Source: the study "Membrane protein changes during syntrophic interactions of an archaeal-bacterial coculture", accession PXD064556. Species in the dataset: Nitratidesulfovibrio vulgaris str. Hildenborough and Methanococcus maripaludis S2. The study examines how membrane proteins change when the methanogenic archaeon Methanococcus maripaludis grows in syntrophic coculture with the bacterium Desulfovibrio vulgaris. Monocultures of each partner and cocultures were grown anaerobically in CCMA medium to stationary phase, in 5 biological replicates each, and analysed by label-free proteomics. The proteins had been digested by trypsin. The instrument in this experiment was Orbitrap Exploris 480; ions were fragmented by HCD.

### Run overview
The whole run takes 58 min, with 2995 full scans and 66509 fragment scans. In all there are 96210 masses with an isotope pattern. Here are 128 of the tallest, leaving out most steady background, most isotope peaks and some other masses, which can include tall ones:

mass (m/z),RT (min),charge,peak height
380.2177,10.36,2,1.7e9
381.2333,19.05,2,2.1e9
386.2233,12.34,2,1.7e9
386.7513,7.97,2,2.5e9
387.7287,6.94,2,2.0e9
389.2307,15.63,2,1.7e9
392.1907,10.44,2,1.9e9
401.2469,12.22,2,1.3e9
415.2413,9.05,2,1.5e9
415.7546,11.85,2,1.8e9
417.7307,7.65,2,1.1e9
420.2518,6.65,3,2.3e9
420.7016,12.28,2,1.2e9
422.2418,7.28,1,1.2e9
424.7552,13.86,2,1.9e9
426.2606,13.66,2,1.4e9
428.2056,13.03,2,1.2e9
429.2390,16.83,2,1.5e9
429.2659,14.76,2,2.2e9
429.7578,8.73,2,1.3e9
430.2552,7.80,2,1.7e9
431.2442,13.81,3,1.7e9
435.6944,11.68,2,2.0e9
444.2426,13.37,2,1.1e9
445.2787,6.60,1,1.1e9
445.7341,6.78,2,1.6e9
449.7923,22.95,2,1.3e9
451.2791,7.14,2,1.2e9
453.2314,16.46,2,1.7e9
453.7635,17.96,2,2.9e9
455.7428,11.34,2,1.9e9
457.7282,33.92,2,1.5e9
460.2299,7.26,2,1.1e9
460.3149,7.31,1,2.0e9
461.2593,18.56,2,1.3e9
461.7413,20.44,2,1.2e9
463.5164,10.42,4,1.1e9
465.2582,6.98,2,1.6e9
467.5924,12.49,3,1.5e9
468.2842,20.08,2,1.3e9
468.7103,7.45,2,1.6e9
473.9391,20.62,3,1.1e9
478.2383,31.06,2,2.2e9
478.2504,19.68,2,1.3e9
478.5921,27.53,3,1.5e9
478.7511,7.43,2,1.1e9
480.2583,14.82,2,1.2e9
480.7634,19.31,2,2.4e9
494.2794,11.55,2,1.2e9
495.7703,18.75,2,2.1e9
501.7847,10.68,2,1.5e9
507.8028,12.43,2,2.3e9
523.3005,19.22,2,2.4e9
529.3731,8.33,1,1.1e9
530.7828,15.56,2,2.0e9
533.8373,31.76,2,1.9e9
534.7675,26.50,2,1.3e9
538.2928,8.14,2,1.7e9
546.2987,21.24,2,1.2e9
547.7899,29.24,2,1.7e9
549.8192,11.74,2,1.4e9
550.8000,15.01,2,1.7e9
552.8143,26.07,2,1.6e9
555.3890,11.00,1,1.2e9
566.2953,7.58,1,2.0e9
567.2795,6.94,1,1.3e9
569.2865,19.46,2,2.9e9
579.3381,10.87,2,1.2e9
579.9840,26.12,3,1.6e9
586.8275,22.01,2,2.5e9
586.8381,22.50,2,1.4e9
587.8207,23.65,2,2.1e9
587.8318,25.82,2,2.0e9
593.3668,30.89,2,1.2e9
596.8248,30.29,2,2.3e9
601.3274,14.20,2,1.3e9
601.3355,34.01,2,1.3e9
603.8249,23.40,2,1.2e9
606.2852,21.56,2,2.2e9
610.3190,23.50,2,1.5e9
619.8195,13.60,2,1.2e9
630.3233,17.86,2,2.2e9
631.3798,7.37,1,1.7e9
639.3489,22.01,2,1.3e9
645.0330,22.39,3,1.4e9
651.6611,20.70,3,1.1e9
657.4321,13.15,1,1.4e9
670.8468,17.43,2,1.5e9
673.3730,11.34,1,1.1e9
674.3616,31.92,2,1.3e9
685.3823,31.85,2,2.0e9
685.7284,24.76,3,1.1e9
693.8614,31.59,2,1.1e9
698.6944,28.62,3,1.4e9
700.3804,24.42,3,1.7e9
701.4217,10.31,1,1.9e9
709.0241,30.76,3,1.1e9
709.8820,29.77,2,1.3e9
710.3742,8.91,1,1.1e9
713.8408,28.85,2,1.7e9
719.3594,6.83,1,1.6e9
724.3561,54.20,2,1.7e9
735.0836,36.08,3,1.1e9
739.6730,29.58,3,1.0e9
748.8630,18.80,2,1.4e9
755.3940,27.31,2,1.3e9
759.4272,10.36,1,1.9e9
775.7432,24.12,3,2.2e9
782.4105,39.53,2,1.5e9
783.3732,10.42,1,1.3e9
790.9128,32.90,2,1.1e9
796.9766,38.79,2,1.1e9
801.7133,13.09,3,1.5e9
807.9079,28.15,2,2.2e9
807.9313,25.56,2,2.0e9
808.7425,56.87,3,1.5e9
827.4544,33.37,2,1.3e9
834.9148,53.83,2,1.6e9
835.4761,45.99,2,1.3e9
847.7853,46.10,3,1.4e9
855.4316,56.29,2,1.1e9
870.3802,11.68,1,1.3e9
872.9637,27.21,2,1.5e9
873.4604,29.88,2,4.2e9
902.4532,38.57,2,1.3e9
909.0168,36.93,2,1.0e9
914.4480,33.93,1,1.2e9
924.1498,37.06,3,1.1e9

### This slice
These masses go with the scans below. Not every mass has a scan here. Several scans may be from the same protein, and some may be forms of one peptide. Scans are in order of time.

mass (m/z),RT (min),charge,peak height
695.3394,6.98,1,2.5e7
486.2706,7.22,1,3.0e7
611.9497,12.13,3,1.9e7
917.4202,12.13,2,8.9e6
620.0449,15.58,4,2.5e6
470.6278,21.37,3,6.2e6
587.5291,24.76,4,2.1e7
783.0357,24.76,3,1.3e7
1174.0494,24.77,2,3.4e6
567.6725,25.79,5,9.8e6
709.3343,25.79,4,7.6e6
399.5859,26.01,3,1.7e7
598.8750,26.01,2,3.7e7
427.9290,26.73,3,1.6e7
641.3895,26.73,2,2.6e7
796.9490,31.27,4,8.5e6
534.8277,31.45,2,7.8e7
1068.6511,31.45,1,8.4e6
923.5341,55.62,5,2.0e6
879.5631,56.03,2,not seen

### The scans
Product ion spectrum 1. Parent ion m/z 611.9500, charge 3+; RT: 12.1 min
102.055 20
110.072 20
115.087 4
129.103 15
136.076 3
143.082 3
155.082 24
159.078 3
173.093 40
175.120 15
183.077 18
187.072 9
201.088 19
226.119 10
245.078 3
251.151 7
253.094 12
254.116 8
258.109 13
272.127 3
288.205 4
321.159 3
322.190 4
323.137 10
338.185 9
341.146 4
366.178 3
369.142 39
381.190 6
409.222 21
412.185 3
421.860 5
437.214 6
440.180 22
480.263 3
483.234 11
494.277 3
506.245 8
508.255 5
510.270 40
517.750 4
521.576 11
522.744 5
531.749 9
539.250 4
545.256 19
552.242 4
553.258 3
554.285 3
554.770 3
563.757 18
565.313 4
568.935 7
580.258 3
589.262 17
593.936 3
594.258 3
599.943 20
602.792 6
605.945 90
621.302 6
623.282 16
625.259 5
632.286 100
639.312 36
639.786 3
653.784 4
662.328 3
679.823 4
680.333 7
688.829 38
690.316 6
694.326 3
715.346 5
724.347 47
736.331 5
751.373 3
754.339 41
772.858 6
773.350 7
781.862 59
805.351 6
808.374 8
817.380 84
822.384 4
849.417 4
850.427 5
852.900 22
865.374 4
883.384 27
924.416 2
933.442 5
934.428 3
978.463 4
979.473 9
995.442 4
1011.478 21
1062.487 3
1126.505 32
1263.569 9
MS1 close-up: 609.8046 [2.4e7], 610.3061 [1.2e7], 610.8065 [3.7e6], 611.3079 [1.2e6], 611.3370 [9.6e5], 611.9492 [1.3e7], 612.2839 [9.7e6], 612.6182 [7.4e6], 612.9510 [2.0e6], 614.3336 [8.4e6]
Rank 1: EAADALHDKEDETAYR
Posterior probability: 99%
Ion assignments: 102.06 = a1; 110.07 = Imm-H; 115.09 = int. AA-CO; 136.08 = Imm-Y; 143.08 = int. AA; 159.08 = int. AD-CO; 173.09 = a2; 175.12 = y1; 183.08 = b2-H2O; 187.07 = int. AD; 201.09 = b2; 245.08 = int. ED; 251.15 = int. LH; 253.09 = int. HD; 254.12 = b3-H2O; 258.11 = int. AAD; 272.13 = b3; 321.16 = y2-NH3; 322.19 = int. ALH; 338.19 = y2; 366.18 = int. LHD; 369.14 = b4-H2O; 381.19 = int. HDK; 409.22 = y3; 412.19 = b8 2+; 437.21 = int. DALH; 440.18 = b5-H2O; 494.28 = int. LHDK; 506.25 = y8 2+; 510.27 = y4; 521.58 = y13 3+; 531.75 = b10-H2O 2+; 545.26 = y14 3+; 563.76 = y9 2+; 568.94 = y15 3+; 589.26 = b11-H2O 2+; 605.95 = prec-H2O 3+; 621.30 = y5-H2O; 623.28 = y10-H2O 2+; 632.29 = y10 2+; 639.31 = y5; 653.78 = b12-H2O 2+; 679.82 = y11-H2O 2+; 688.83 = y11 2+; 715.35 = y12-H2O 2+; 724.35 = y12 2+; 736.33 = y6-H2O; 754.34 = y6; 772.86 = y13-H2O 2+; 773.35 = y13-NH3 2+; 781.86 = y13 2+; 805.35 = b8-H2O; 808.37 = y14-H2O 2+; 817.38 = y14 2+; 852.90 = y15 2+; 865.37 = y7-H2O; 883.38 = y7; 933.44 = b9-H2O; 934.43 = b9-NH3; 1011.48 = y8; 1062.49 = b10-H2O; 1126.51 = y9; 1263.57 = y10

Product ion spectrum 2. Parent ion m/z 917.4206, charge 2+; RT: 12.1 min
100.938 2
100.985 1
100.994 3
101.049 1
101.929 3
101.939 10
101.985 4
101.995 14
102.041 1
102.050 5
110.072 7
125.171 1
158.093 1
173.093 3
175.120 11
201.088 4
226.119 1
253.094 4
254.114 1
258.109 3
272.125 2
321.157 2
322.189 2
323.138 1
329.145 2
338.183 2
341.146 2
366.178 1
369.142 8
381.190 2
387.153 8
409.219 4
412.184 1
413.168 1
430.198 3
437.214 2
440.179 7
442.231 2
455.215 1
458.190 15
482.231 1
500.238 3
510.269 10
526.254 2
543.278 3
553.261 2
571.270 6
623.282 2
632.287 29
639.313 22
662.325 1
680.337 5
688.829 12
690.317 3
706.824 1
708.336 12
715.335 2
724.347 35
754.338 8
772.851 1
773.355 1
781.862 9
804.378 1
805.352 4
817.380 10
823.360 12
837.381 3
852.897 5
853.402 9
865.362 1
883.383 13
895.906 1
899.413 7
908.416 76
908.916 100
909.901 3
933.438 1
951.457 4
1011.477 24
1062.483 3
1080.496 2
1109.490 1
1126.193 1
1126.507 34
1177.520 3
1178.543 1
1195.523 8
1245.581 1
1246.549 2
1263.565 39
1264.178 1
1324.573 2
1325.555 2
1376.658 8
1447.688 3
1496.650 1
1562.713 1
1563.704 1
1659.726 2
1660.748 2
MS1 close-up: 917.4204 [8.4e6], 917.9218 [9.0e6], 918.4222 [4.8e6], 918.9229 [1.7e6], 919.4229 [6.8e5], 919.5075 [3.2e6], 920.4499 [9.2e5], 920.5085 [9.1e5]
Same neutral mass as scan 1, at another charge and at about the same time. Shared peaks include that scan's y9, y10, y10 2+, y11 2+, y12 2+, y13 2+, y14 2+ and y15 2+.
Rank 1: EAADALHDKEDETAYR
Posterior probability: 99%
Ion assignments: 110.07 = Imm-H; 158.09 = y1-NH3; 173.09 = a2; 175.12 = y1; 201.09 = b2; 253.09 = int. HD; 254.11 = b3-H2O; 258.11 = int. AAD; 272.13 = b3; 321.16 = y2-NH3; 322.19 = int. ALH; 329.15 = int. AADA; 338.18 = y2; 366.18 = int. LHD; 369.14 = b4-H2O; 381.19 = int. HDK; 387.15 = b4; 409.22 = y3; 412.18 = b8 2+; 430.20 = a5; 437.21 = int. DALH; 440.18 = b5-H2O; 458.19 = b5; 510.27 = y4; 543.28 = a6; 553.26 = b6-H2O; 571.27 = b6; 623.28 = y10-H2O 2+; 632.29 = y10 2+; 639.31 = y5; 680.34 = a7; 688.83 = y11 2+; 690.32 = b7-H2O; 708.34 = b7; 715.34 = y12-H2O 2+; 724.35 = y12 2+; 754.34 = y6; 772.85 = y13-H2O 2+; 773.36 = y13-NH3 2+; 781.86 = y13 2+; 805.35 = b8-H2O; 817.38 = y14 2+; 823.36 = b8; 852.90 = y15 2+; 853.40 = y15 2+ iso1; 883.38 = y7; 908.42 = prec-H2O 2+; 908.92 = prec-H2O 2+ iso1; 933.44 = b9-H2O; 951.46 = b9; 1011.48 = y8; 1062.48 = b10-H2O; 1080.50 = b10; 1126.51 = y9; 1177.52 = b11-H2O; 1195.52 = b11; 1246.55 = y10-NH3; 1263.57 = y10; 1324.57 = b12; 1376.66 = y11; 1447.69 = y12; 1496.65 = b14; 1562.71 = y13; 1563.70 = y13 iso1; 1659.73 = b15

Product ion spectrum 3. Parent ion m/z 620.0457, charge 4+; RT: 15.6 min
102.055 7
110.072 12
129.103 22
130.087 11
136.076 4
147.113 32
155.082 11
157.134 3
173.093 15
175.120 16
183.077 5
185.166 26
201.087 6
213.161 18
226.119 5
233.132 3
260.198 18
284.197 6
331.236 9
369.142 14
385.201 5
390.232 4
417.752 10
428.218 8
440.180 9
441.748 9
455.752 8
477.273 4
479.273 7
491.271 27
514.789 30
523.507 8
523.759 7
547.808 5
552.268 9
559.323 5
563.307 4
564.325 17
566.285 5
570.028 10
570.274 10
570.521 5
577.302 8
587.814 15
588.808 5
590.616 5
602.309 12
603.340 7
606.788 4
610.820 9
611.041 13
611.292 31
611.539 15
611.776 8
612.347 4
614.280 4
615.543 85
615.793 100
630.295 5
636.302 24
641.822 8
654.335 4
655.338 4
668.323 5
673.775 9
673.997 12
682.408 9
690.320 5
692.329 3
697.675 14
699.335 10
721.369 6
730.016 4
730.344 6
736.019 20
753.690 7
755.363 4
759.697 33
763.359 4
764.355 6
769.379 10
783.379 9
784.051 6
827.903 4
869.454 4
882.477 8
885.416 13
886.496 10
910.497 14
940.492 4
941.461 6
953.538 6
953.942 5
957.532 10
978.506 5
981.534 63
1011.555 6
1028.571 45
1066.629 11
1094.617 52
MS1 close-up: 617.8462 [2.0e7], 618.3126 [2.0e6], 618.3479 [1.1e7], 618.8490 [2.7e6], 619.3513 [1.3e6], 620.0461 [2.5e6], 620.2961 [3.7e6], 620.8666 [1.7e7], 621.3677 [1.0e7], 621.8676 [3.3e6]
Against scan 1, the neutral mass is about 643.33 Da heavier. Shared peaks include that scan's b2 and y1. Moved by the same mass, divided by the ion's charge: scan 1's y8 2+ to 827.90 (y13 2+ here), y9 2+ to 885.42 (y14 2+ here), y10 2+ to 953.94 (y15 2+ here), y13 3+ to 736.02 (y18 3+ here), y14 3+ to 759.70 (y19 3+ here).
Rank 1: EAADALHDKEDETAYREAMRR
Posterior probability: 99%
Ion assignments: 102.06 = a1; 110.07 = Imm-H; 136.08 = Imm-Y; 173.09 = a2; 175.12 = y1; 183.08 = b2-H2O; 201.09 = b2; 369.14 = b4-H2O; 385.20 = y9 3+; 428.22 = y10 3+; 440.18 = b5-H2O; 552.27 = y13 3+; 570.03 = y19 4+; 570.27 = y19 4+ iso1; 570.52 = y19 4+ iso2; 577.30 = y9 2+; 590.62 = y14 3+; 615.54 = prec-H2O 4+; 615.79 = prec-NH3 4+; 636.30 = y15 3+; 641.82 = y10 2+; 674.00 = y16 3+; 690.32 = b7-H2O; 697.68 = y17 3+; 699.34 = y11 2+; 736.02 = y18 3+; 759.70 = y19 3+; 783.38 = y20 3+; 827.90 = y13 2+; 885.42 = y14 2+; 953.94 = y15 2+
Likely interfering peptide: LVAAGRNPMAIK, charge 2, m/z 620.87; its peaks: 147.11 = y1; 213.16 = b2; 260.20 = y2; 284.20 = b3; 331.24 = y3; 886.50 = y8; 910.50 = b9; 957.53 = y9; 981.53 = b10; 1028.57 = y10; 1094.62 = b11

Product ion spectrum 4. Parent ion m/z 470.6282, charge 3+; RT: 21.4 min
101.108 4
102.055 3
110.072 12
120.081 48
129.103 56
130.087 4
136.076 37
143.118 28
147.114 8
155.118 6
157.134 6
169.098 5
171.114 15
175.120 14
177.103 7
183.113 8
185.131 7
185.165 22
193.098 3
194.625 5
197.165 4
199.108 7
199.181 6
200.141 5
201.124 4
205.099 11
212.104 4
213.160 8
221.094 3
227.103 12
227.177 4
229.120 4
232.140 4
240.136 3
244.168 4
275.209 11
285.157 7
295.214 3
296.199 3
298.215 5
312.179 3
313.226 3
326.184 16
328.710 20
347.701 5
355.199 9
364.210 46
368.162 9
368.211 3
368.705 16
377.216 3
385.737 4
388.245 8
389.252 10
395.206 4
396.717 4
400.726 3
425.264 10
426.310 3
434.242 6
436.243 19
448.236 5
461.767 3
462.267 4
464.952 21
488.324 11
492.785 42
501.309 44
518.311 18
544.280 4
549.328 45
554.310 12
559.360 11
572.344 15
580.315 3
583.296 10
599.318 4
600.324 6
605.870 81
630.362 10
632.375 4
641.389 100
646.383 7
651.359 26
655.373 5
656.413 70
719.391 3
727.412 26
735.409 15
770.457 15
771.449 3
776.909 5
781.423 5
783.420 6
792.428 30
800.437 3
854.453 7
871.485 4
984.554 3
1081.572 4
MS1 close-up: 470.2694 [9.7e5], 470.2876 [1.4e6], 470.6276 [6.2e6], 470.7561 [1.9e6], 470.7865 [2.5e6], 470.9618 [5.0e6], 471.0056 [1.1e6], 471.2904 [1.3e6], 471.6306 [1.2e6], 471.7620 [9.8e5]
Rank 1: KALLLASLPDRGR
Posterior probability: 99%
Ion assignments: 101.11 = a1; 175.12 = y1; 183.11 = b2-NH3; 194.63 = y3 2+; 200.14 = b2; 232.14 = y2; 295.21 = b3-H2O; 296.20 = b3-NH3; 298.22 = int. ALL; 313.23 = b3; 388.25 = y3; 400.73 = y7 2+; 426.31 = b4; 436.24 = y8 2+; 464.95 = prec-NH3 3+; 492.79 = y9 2+; 549.33 = y10 2+; 583.30 = y5-NH3; 600.32 = y5; 605.87 = y11 2+; 641.39 = y12 2+; 783.42 = y7-NH3; 800.44 = y7; 854.45 = y8-NH3; 871.49 = y8
Likely interfering peptide: GLNPAVLTR, charge 2, m/z 470.78; its peaks: 171.11 = b2; 285.16 = b3; 389.25 = y3; 488.32 = y4; 559.36 = y5; 656.41 = y6; 770.46 = y7

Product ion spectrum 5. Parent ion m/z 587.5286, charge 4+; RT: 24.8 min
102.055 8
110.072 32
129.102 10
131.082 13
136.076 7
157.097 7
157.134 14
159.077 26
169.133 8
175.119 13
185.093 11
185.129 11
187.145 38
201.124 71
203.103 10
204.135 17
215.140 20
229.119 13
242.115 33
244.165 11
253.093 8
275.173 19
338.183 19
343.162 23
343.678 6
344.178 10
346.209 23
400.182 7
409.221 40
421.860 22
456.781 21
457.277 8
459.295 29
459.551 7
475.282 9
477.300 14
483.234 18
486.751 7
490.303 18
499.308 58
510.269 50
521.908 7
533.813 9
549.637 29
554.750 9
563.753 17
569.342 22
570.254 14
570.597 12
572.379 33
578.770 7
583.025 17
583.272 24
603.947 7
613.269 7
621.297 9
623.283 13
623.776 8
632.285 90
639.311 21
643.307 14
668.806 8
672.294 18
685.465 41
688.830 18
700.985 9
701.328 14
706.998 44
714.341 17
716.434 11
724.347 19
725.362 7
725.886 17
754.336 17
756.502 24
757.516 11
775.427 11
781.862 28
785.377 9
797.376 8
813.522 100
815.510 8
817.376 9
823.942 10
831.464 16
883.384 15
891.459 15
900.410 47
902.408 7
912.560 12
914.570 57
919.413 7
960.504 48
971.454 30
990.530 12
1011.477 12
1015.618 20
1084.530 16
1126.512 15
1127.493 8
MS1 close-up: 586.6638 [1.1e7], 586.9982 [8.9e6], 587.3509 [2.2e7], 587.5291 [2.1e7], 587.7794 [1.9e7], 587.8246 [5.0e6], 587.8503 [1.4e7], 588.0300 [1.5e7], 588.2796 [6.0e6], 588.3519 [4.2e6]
Relative to scan 1, this peptide measures about 513.26 Da heavier. The peaks in common include scan 1's y8, y9, y9 2+, y10 2+, y11 2+, y12 2+, y13 2+ and y14 2+. Moved by the same mass, divided by the ion's charge: that scan's b2 to 714.34 (b6 here), b3 to 785.38 (b7 here), b8 2+ to 668.81 (b12 2+ here).
Rank 1: DIEREAADALHDKEDETAYR
Posterior probability: 99%
Ion assignments: 102.06 = Imm-E; 110.07 = Imm-H; 136.08 = Imm-Y; 157.13 = int. AL-CO; 175.12 = y1; 185.13 = int. AL; 201.12 = a2; 229.12 = b2; 253.09 = int. HD; 338.18 = y2; 409.22 = y3; 421.86 = y10 3+; 459.55 = y11 3+; 483.23 = y12 3+; 510.27 = y4; 554.75 = y9-H2O 2+; 563.75 = y9 2+; 583.03 = prec-H2O 4+; 583.27 = prec-NH3 4+; 613.27 = b16 3+; 621.30 = y5-H2O; 623.28 = y10-H2O 2+; 623.78 = y10-NH3 2+; 632.29 = y10 2+; 639.31 = y5; 643.31 = b5; 668.81 = b12 2+; 688.83 = y11 2+; 707.00 = y18 3+; 714.34 = b6; 724.35 = y12 2+; 754.34 = y6; 781.86 = y13 2+; 785.38 = b7; 797.38 = b14 2+; 817.38 = y14 2+; 883.38 = y7; 900.41 = b8; 919.41 = b16 2+; 971.45 = b9; 1011.48 = y8; 1084.53 = b10; 1126.51 = y9
Likely interfering peptide: ASTTGALILAAGK, charge 2, m/z 587.35; its peaks: 159.08 = b2; 204.14 = y2; 275.17 = y3; 346.21 = y4; 459.30 = y5; 572.38 = y6; 685.47 = y7; 756.50 = y8; 813.52 = y9; 914.57 = y10; 1015.62 = y11

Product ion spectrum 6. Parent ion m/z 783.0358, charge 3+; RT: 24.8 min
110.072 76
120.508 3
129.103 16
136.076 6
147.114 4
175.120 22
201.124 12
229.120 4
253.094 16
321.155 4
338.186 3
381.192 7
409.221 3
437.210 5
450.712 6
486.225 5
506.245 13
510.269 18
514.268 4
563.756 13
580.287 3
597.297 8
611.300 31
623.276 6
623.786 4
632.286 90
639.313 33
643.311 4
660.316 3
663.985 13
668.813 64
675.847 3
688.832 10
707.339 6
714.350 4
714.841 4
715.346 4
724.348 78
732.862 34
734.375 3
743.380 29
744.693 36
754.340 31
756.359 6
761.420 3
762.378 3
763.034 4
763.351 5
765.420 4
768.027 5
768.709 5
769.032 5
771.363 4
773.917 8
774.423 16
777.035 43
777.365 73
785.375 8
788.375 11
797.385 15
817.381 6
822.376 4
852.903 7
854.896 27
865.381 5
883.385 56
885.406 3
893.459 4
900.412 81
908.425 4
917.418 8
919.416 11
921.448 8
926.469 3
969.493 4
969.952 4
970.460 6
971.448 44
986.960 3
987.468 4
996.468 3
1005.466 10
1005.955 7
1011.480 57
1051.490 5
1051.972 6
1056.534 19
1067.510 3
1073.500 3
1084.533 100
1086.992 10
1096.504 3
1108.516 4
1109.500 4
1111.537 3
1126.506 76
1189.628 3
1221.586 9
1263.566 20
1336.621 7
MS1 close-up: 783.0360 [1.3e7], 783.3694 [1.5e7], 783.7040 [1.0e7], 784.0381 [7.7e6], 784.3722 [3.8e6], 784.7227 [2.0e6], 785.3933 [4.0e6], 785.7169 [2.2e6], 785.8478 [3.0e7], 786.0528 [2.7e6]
The same neutral mass as scan 5, at another charge and at about the same time. Shared peaks include scan 5's y7, y8, y9, y9 2+, y10 2+, y11 2+, y12 2+ and y14 2+.
Rank 1: DIEREAADALHDKEDETAYR
Posterior probability: 99%
Ion assignments: 110.07 = Imm-H; 136.08 = Imm-Y; 175.12 = y1; 201.12 = a2; 229.12 = b2; 253.09 = int. HD; 321.16 = y2-NH3; 338.19 = y2; 381.19 = int. HDK; 409.22 = y3; 450.71 = b8 2+; 486.23 = b9 2+; 506.25 = y8 2+; 510.27 = y4; 514.27 = b4; 563.76 = y9 2+; 611.30 = b11 2+; 623.28 = y10-H2O 2+; 632.29 = y10 2+; 639.31 = y5; 643.31 = b5; 663.99 = y17 3+; 668.81 = b12 2+; 688.83 = y11 2+; 714.35 = b6; 715.35 = y12-H2O 2+; 724.35 = y12 2+; 732.86 = b13 2+; 744.69 = y19 3+; 754.34 = y6; 777.04 = prec-H2O 3+; 777.37 = prec-NH3 3+; 785.38 = b7; 788.38 = b14-H2O 2+; 797.39 = b14 2+; 817.38 = y14 2+; 852.90 = y15 2+; 854.90 = b15 2+; 865.38 = y7-H2O; 883.39 = y7; 900.41 = b8; 917.42 = y16 2+; 919.42 = b16 2+; 969.95 = b17 2+; 970.46 = b17 2+ iso1; 971.45 = b9; 986.96 = y17-NH3 2+; 987.47 = y17-NH3 2+ iso1; 1005.47 = b18 2+; 1011.48 = y8; 1051.49 = y18-NH3 2+; 1056.53 = a10; 1067.51 = b10-NH3; 1084.53 = b10; 1086.99 = b19 2+; 1126.51 = y9; 1221.59 = b11; 1263.57 = y10; 1336.62 = b12

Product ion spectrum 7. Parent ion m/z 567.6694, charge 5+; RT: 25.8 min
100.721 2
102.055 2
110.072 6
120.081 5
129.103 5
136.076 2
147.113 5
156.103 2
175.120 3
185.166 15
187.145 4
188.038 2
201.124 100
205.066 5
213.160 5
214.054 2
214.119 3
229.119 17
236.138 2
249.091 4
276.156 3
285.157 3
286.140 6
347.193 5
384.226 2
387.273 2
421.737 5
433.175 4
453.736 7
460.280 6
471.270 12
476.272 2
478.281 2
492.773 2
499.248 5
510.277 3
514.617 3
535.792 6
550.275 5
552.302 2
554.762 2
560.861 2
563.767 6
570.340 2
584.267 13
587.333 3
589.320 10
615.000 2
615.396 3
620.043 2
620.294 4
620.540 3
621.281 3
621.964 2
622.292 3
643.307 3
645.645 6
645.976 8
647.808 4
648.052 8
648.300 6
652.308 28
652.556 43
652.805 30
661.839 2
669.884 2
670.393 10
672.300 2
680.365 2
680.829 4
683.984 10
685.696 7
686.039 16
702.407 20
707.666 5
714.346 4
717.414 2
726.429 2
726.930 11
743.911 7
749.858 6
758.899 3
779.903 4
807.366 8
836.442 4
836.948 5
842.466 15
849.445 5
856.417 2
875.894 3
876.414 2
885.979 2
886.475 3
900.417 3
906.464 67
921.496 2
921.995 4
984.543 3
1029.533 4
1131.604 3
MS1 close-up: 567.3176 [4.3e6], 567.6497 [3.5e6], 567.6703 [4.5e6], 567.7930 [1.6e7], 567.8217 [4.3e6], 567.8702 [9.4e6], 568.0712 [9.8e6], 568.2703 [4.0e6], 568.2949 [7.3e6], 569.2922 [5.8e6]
Against scan 6, this peptide measures about 487.23 Da heavier. The peaks in common include scan 6's b2, b5, b6, b8 and y1. Shifted by that mass, divided by the ion's charge: that scan's y8 2+ to 749.86 (y12 2+ here), y9 2+ to 807.37 (y13 2+ here), y10 2+ to 875.89 (y14 2+ here).
Rank 1: DIEREAADALHDKEDETAYREAMR
Posterior probability: 99%
Ion assignments: 102.06 = Imm-E; 110.07 = Imm-H; 136.08 = Imm-Y; 175.12 = y1; 201.12 = a2; 229.12 = b2; 499.25 = y8 2+; 554.76 = y9-H2O 2+; 563.77 = y9 2+; 584.27 = y14 3+; 621.28 = y10 2+; 621.96 = y15 3+; 643.31 = b5; 645.65 = y16 3+; 645.98 = y16 3+ iso1; 683.98 = y17 3+; 707.67 = y18 3+; 714.35 = b6; 749.86 = y12 2+; 807.37 = y13 2+; 875.89 = y14 2+; 900.42 = b8
Likely interfering peptide: DIGM(+15.99)LELAEK, charge 2, m/z 567.79; its peaks: 147.11 = y1; 276.16 = y2; 286.14 = b3; 347.19 = y3; 433.18 = b4; 460.28 = y4; 589.32 = y5; 702.41 = y6; 849.45 = y7; 906.46 = y8

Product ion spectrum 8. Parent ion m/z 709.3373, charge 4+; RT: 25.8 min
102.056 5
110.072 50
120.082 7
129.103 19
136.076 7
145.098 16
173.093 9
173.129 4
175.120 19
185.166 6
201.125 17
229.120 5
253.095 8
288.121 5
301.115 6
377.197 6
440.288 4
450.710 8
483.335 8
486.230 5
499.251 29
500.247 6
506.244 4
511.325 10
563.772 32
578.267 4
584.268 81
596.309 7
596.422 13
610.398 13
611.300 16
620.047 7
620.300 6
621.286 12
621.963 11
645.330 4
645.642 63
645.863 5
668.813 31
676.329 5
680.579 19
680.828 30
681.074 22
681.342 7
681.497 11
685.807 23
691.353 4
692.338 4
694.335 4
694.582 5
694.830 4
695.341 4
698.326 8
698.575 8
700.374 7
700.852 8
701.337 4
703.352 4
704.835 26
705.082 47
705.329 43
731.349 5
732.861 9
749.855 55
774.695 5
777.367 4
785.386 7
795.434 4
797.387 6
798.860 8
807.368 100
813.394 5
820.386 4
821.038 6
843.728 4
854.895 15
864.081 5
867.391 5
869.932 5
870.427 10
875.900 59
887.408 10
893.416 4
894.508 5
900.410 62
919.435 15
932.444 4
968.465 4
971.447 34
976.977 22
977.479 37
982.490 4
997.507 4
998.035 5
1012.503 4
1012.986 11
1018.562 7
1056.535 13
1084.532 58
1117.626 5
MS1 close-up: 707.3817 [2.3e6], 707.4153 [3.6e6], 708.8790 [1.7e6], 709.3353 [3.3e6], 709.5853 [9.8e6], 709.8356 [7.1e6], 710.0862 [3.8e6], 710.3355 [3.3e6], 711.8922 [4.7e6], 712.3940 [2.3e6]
The same neutral mass as scan 7, in a different charge state and at about the same time. Recurring here: that scan's y9 2+, y10 2+, y12 2+, y13 2+, y14 2+, y14 3+, y15 3+ and y16 3+.
Rank 1: DIEREAADALHDKEDETAYREAMR
Posterior probability: 99%
Ion assignments: 102.06 = Imm-E; 110.07 = Imm-H; 136.08 = Imm-Y; 145.10 = int. TA-CO; 173.09 = int. TA; 175.12 = y1; 201.13 = a2; 229.12 = b2; 253.10 = int. HD; 377.20 = y3; 450.71 = b8 2+; 486.23 = b9 2+; 499.25 = y8 2+; 506.24 = y4; 563.77 = y9 2+; 584.27 = y14 3+; 611.30 = b11 2+; 620.05 = y21 4+; 620.30 = y21 4+ iso1; 621.29 = y10 2+; 621.96 = y15 3+; 645.64 = y16 3+; 668.81 = b12 2+; 680.58 = y23 4+; 680.83 = y23 4+ iso1; 681.07 = y23 4+ iso2; 685.81 = y11 2+; 704.84 = prec-H2O 4+; 705.08 = prec-NH3 4+; 705.33 = prec-NH3 4+ iso1; 731.35 = y19 3+; 732.86 = b13 2+; 749.86 = y12 2+; 785.39 = b7; 797.39 = b14 2+; 798.86 = y13-NH3 2+; 807.37 = y13 2+; 843.73 = b22 3+; 854.90 = b15 2+; 867.39 = y14-NH3 2+; 875.90 = y14 2+; 887.41 = b23 3+; 900.41 = b8; 932.44 = y15 2+; 971.45 = b9; 1056.54 = a10; 1084.53 = b10

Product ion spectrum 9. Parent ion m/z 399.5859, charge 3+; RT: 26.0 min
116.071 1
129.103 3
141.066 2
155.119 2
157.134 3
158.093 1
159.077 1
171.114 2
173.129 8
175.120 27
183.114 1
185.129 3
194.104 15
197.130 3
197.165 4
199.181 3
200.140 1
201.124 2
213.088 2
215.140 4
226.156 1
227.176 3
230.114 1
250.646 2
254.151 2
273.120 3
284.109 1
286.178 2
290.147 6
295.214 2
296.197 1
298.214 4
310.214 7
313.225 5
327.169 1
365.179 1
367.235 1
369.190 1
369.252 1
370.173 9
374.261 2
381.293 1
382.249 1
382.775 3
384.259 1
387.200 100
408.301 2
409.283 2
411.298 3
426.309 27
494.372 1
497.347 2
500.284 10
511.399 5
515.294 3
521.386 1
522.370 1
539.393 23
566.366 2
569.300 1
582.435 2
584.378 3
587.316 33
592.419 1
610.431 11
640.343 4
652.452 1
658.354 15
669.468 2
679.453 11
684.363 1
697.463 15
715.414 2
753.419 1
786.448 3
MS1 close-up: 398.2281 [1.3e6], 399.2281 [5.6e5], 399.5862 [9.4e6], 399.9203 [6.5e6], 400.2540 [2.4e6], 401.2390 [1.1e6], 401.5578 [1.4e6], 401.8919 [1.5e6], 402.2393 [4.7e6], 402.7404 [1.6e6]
Relative to scan 4, the neutral mass is about 213.13 Da lighter. Recurring here: that scan's b2, b3, b4 and y1. Shifted by that mass: that scan's y5 to 387.20 (y3 here), y7 to 587.32 (y5 here), y8 to 658.35 (y6 here).
Rank 1: KALLLASLPDR
Posterior probability: 99%
Ion assignments: 141.07 = int. AS-H2O; 157.13 = int. AL-CO; 158.09 = y1-NH3; 159.08 = int. AS; 173.13 = int. SL-CO; 175.12 = y1; 183.11 = b2-NH3; 185.13 = int. AL; 194.10 = y3 2+; 199.18 = int. LL-CO; 200.14 = b2; 201.12 = int. SL; 213.09 = int. PD; 227.18 = int. LL; 250.65 = y4 2+; 273.12 = y2-NH3; 290.15 = y2; 295.21 = b3-H2O; 296.20 = b3-NH3; 298.21 = int. ALL; 313.23 = b3; 369.19 = y3-H2O; 370.17 = y3-NH3; 387.20 = y3; 408.30 = b4-H2O; 409.28 = b4-NH3; 411.30 = int. ALLL; 426.31 = b4; 500.28 = y4; 511.40 = a5; 521.39 = b5-H2O; 522.37 = b5-NH3; 539.39 = b5; 569.30 = y5-H2O; 582.44 = a6; 587.32 = y5; 592.42 = b6-H2O; 610.43 = b6; 640.34 = y6-H2O; 658.35 = y6; 669.47 = a7; 679.45 = b7-H2O; 697.46 = b7

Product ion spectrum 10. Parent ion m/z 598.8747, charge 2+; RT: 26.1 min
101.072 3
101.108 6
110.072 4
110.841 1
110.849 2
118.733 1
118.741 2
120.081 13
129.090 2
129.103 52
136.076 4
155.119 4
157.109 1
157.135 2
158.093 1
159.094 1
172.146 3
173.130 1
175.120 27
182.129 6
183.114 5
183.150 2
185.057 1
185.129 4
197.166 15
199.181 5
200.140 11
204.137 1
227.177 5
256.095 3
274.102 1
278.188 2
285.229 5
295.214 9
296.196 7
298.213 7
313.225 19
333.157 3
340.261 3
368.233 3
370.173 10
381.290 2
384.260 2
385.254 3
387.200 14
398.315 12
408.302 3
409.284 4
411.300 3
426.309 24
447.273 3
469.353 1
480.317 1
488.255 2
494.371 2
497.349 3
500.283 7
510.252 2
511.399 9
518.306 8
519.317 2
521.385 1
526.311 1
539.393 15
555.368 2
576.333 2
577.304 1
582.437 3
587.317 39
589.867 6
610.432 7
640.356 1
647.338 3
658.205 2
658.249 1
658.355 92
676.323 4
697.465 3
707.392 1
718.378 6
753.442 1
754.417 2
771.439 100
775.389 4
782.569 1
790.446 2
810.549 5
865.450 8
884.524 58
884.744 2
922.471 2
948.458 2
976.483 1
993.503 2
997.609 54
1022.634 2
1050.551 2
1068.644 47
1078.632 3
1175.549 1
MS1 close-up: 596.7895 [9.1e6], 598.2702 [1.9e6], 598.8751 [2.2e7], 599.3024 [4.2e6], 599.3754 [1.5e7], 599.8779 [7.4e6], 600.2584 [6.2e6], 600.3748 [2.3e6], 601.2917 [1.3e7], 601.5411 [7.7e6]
The same neutral mass as scan 9, in a different charge state and at about the same time. Shared peaks include scan 9's b5, b6, b7, y1, y3, y4, y5 and y6.
Rank 1: KALLLASLPDR
Posterior probability: 99%
Ion assignments: 101.11 = a1; 157.11 = y1-H2O; 157.14 = int. AL-CO; 158.09 = y1-NH3; 172.15 = a2; 175.12 = y1; 182.13 = b2-H2O; 183.11 = b2-NH3; 185.13 = int. AL; 199.18 = int. LL-CO; 200.14 = b2; 227.18 = int. LL; 285.23 = a3; 295.21 = b3-H2O; 296.20 = b3-NH3; 298.21 = int. ALL; 313.23 = b3; 340.26 = int. LLL; 370.17 = y3-NH3; 387.20 = y3; 398.32 = a4; 408.30 = b4-H2O; 409.28 = b4-NH3; 411.30 = int. ALLL; 426.31 = b4; 500.28 = y4; 511.40 = a5; 521.39 = b5-H2O; 526.31 = y10-NH3 2+; 539.39 = b5; 582.44 = a6; 587.32 = y5; 589.87 = prec-H2O 2+; 610.43 = b6; 658.36 = y6; 697.47 = b7; 754.42 = y7-NH3; 771.44 = y7; 810.55 = b8; 884.52 = y8; 997.61 = y9; 1022.63 = b10; 1068.64 = y10

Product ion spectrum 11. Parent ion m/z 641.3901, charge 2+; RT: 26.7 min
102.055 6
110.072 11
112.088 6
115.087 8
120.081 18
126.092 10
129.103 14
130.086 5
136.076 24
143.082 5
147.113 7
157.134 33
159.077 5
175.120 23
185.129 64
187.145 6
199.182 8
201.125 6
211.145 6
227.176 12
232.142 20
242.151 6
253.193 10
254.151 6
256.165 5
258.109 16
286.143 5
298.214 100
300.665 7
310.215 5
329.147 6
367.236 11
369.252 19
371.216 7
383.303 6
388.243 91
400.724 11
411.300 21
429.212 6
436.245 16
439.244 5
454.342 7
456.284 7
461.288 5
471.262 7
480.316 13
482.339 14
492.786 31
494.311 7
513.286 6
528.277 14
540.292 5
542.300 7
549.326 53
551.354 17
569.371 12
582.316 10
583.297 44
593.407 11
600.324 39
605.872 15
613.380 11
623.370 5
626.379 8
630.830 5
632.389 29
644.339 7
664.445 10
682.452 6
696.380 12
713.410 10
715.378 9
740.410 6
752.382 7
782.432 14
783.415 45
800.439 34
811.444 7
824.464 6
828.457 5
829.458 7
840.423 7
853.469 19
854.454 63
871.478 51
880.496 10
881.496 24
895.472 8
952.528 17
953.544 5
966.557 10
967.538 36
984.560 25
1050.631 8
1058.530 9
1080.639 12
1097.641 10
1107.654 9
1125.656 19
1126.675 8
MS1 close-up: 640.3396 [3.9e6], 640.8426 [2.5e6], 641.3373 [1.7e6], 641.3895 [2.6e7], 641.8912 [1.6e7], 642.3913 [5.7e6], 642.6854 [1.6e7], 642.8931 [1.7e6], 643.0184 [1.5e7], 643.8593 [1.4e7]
Relative to scan 4, this peptide measures about 128.10 Da lighter. Shared peaks include scan 4's y5, y7, y7 2+, y8, y8 2+, y9 2+, y10 2+ and y11 2+. Shifted by that mass: scan 4's b3 to 185.13 (b2 here), b4 to 298.21 (b3 here).
Rank 1: ALLLASLPDRGR
Posterior probability: 99%
Ion assignments: 112.09 = Imm-R-NH3; 157.13 = a2; 159.08 = int. AS; 175.12 = y1; 185.13 = b2; 199.18 = int. LL-CO; 201.13 = int. SL; 211.15 = int. LP; 227.18 = int. LL; 232.14 = y2; 298.21 = b3; 371.22 = y3-NH3; 383.30 = a4; 388.24 = y3; 400.72 = y7 2+; 411.30 = b4; 436.25 = y8 2+; 454.34 = a5; 482.34 = b5; 492.79 = y9 2+; 549.33 = y10 2+; 551.35 = b6-H2O; 569.37 = b6; 582.32 = y5-H2O; 583.30 = y5-NH3; 600.32 = y5; 605.87 = y11 2+; 632.39 = prec-H2O 2+; 664.45 = b7-H2O; 682.45 = b7; 696.38 = y6-NH3; 713.41 = y6; 782.43 = y7-H2O; 783.42 = y7-NH3; 800.44 = y7; 853.47 = y8-H2O; 854.45 = y8-NH3; 871.48 = y8; 966.56 = y9-H2O; 967.54 = y9-NH3; 984.56 = y9; 1050.63 = b10; 1097.64 = y10; 1107.65 = b11

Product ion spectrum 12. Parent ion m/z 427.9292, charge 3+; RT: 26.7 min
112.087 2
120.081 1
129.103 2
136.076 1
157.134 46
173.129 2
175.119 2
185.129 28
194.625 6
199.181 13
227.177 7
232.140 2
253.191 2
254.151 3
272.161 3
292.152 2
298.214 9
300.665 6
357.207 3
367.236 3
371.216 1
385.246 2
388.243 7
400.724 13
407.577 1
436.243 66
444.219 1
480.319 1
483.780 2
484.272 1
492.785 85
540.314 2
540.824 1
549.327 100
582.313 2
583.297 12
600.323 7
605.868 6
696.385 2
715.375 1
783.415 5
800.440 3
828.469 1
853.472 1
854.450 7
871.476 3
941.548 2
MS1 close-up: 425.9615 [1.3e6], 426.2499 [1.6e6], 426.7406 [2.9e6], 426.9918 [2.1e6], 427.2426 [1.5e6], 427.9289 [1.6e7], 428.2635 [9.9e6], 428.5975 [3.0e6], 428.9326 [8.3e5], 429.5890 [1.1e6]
The same neutral mass as scan 11, in a different charge state and at about the same time. Recurring here: scan 11's y5, y7, y7 2+, y8, y8 2+, y9 2+, y10 2+ and y11 2+.
Rank 1: ALLLASLPDRGR
Posterior probability: 99%
Ion assignments: 112.09 = Imm-R-NH3; 157.13 = a2; 175.12 = y1; 185.13 = b2; 194.63 = y3 2+; 199.18 = int. LL-CO; 227.18 = int. LL; 232.14 = y2; 254.15 = int. LAS-H2O; 272.16 = int. LAS; 292.15 = y5-NH3 2+; 298.21 = b3; 300.67 = y5 2+; 357.21 = y6 2+; 371.22 = y3-NH3; 385.25 = int. LLAS; 388.24 = y3; 400.72 = y7 2+; 436.24 = y8 2+; 483.78 = y9-H2O 2+; 484.27 = y9-NH3 2+; 492.79 = y9 2+; 549.33 = y10 2+; 582.31 = y5-H2O; 583.30 = y5-NH3; 600.32 = y5; 605.87 = y11 2+; 696.39 = y6-NH3; 783.42 = y7-NH3; 800.44 = y7; 853.47 = y8-H2O; 854.45 = y8-NH3; 871.48 = y8

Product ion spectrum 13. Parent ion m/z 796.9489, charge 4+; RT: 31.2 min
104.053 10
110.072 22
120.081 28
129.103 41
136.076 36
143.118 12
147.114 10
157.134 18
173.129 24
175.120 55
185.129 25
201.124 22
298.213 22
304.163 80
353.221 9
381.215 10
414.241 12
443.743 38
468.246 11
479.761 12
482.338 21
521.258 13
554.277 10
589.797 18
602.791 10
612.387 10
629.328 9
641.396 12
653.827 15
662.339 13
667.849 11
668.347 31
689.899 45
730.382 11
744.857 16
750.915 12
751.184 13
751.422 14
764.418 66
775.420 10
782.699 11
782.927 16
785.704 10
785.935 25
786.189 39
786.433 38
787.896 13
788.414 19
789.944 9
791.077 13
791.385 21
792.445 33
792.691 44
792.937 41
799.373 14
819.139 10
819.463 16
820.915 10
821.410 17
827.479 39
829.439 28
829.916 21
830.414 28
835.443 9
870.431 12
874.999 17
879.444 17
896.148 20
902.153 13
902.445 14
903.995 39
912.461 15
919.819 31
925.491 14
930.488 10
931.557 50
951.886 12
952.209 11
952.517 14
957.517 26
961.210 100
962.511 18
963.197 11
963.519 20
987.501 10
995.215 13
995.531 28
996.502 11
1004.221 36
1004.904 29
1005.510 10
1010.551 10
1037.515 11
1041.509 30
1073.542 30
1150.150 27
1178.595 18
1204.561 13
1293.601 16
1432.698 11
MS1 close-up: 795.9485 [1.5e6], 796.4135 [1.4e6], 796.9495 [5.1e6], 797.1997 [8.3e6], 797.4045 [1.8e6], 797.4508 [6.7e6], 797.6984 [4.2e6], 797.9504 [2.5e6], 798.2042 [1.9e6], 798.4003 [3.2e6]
Against scan 12, this peptide measures about 1903.00 Da heavier. The peaks in common include that scan's b2, b3 and y1.
Rank 1: ALLLASLPDRGRDAVSLLPPQDRTPVEER
Posterior probability: 99%
Ion assignments: 157.13 = a2; 175.12 = y1; 185.13 = b2; 298.21 = b3; 304.16 = y2; 443.74 = y7 2+; 482.34 = b5; 629.33 = y5; 653.83 = y11-NH3 2+; 662.34 = y11 2+; 689.90 = b13 2+; 730.38 = y6; 750.92 = y27 4+; 764.42 = y20 3+; 775.42 = y13 2+; 792.45 = prec-H2O 4+; 792.69 = prec-NH3 4+; 792.94 = prec-NH3 4+ iso1; 819.14 = b23 3+; 875.00 = b17 2+; 904.00 = y16 2+; 925.49 = y25 3+; 931.56 = b18 2+; 961.21 = b27 3+; 963.20 = y26 3+; 1004.22 = b28 3+; 1150.15 = b22 2+

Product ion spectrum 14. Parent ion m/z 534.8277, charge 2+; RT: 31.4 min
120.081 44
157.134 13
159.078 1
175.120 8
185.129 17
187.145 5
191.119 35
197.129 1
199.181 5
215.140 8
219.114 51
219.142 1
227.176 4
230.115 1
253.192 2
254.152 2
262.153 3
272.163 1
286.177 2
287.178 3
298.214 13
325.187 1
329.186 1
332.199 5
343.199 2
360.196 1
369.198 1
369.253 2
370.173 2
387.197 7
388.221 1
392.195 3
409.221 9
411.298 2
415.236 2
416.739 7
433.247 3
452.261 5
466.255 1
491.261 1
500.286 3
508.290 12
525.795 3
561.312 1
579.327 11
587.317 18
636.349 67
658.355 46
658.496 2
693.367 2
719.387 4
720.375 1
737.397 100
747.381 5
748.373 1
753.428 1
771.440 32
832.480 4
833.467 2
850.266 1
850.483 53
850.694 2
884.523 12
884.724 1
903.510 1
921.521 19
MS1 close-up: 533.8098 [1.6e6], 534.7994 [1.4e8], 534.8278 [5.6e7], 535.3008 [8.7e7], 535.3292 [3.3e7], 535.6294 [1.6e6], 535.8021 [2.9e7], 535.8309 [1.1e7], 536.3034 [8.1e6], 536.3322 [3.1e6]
Relative to scan 10, this peptide measures about 128.09 Da lighter. Recurring here: scan 10's y1, y3, y4, y5, y6, y7 and y8. Moved by the same mass: that scan's b3 to 185.13 (b2 here), b4 to 298.21 (b3 here), b5 to 411.30 (b4 here).
Rank 1: ALLLASLPDR
Posterior probability: 99%
Ion assignments: 157.13 = a2; 175.12 = y1; 185.13 = b2; 254.15 = int. LAS-H2O; 272.16 = int. LAS; 298.21 = b3; 370.17 = y3-NH3; 387.20 = y3; 411.30 = b4; 500.29 = y4; 587.32 = y5; 658.36 = y6; 753.43 = y7-H2O; 771.44 = y7; 884.52 = y8
Likely interfering peptide: FALTGAVFSR, charge 2, m/z 534.80; its peaks: 219.11 = b2; 262.15 = y2; 332.20 = b3; 409.22 = y3; 433.25 = b4; 508.29 = y4; 579.33 = y5; 636.35 = y6; 737.40 = y7; 850.48 = y8; 921.52 = y9

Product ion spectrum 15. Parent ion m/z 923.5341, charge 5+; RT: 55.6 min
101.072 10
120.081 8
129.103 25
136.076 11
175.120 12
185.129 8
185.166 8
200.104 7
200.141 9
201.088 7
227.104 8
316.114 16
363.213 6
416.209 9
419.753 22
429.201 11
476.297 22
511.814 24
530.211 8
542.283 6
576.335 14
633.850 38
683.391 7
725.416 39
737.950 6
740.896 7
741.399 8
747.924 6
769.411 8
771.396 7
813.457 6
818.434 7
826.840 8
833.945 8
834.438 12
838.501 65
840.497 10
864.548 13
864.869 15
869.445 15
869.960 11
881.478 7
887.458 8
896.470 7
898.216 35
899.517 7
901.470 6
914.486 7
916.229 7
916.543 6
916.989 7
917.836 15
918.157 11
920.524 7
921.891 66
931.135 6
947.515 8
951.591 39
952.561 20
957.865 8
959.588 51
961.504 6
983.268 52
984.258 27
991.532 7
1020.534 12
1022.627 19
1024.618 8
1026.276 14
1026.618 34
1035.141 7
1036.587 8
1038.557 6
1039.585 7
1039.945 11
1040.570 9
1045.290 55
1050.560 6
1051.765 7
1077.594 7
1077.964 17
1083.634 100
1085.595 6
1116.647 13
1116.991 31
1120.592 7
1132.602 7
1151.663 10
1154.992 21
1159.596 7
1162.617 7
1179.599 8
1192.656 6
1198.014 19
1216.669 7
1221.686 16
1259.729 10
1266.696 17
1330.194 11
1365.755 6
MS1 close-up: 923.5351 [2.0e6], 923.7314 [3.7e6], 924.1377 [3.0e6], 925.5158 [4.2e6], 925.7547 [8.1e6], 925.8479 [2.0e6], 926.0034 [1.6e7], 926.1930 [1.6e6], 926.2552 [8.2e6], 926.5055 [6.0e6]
Rank 1: unknown

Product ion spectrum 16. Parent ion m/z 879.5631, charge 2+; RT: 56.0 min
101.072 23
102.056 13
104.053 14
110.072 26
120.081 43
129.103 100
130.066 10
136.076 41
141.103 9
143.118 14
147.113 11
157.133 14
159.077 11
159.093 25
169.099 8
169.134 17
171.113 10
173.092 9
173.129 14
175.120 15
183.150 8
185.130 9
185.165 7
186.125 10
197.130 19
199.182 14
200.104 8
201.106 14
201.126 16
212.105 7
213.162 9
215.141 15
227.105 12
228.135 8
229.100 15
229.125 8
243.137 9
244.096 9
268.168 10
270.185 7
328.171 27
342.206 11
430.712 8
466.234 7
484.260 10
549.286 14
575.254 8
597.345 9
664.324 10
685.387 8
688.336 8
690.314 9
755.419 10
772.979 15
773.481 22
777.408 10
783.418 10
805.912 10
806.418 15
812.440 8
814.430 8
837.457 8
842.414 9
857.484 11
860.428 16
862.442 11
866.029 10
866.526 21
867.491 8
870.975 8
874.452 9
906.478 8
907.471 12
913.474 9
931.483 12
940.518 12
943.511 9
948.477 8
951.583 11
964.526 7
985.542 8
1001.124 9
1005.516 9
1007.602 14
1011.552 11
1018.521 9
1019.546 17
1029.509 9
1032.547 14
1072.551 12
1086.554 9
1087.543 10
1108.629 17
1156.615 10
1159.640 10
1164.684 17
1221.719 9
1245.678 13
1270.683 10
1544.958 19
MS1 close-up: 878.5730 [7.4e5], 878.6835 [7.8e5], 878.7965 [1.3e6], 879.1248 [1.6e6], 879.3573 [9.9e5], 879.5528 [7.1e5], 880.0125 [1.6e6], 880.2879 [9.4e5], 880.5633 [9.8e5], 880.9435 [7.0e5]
Rank 1: no confident match

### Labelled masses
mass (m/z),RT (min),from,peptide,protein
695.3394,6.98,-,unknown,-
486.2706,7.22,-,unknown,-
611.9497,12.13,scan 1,EAADALHDKEDETAYR,Uncharacterized protein (Q72AL2)
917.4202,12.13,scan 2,EAADALHDKEDETAYR,Uncharacterized protein (Q72AL2)
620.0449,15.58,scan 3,EAADALHDKEDETAYREAMRR,Uncharacterized protein (Q72AL2)
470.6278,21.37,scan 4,KALLLASLPDRGR,Uncharacterized protein (Q72AL2)
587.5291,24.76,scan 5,DIEREAADALHDKEDETAYR,Uncharacterized protein (Q72AL2)
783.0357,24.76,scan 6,DIEREAADALHDKEDETAYR,Uncharacterized protein (Q72AL2)
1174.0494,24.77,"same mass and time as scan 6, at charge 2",DIEREAADALHDKEDETAYR,Uncharacterized protein (Q72AL2)
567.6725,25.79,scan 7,DIEREAADALHDKEDETAYREAMR,Uncharacterized protein (Q72AL2)
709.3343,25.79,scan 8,DIEREAADALHDKEDETAYREAMR,Uncharacterized protein (Q72AL2)
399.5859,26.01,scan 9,KALLLASLPDR,Uncharacterized protein (Q72AL2)
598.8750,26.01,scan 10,KALLLASLPDR,Uncharacterized protein (Q72AL2)
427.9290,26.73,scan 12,ALLLASLPDRGR,Uncharacterized protein (Q72AL2)
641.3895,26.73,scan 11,ALLLASLPDRGR,Uncharacterized protein (Q72AL2)
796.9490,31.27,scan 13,ALLLASLPDRGRDAVSLLPPQDRTPVEER,Uncharacterized protein (Q72AL2)
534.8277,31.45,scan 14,ALLLASLPDR,Uncharacterized protein (Q72AL2)
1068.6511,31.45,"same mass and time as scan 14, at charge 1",ALLLASLPDR,Uncharacterized protein (Q72AL2)
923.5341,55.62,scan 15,unknown,-
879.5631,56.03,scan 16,unknown,-

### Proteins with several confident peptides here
- Scans 1, 2, 3, 4, 5, 6, 7, 8, 9, 10, 11, 12, 13 and 14: 9 peptides of Uncharacterized protein (DVU_1980, Q72AL2, Nitratidesulfovibrio vulgaris). These scans cover residues 28-82 of its 130 residues.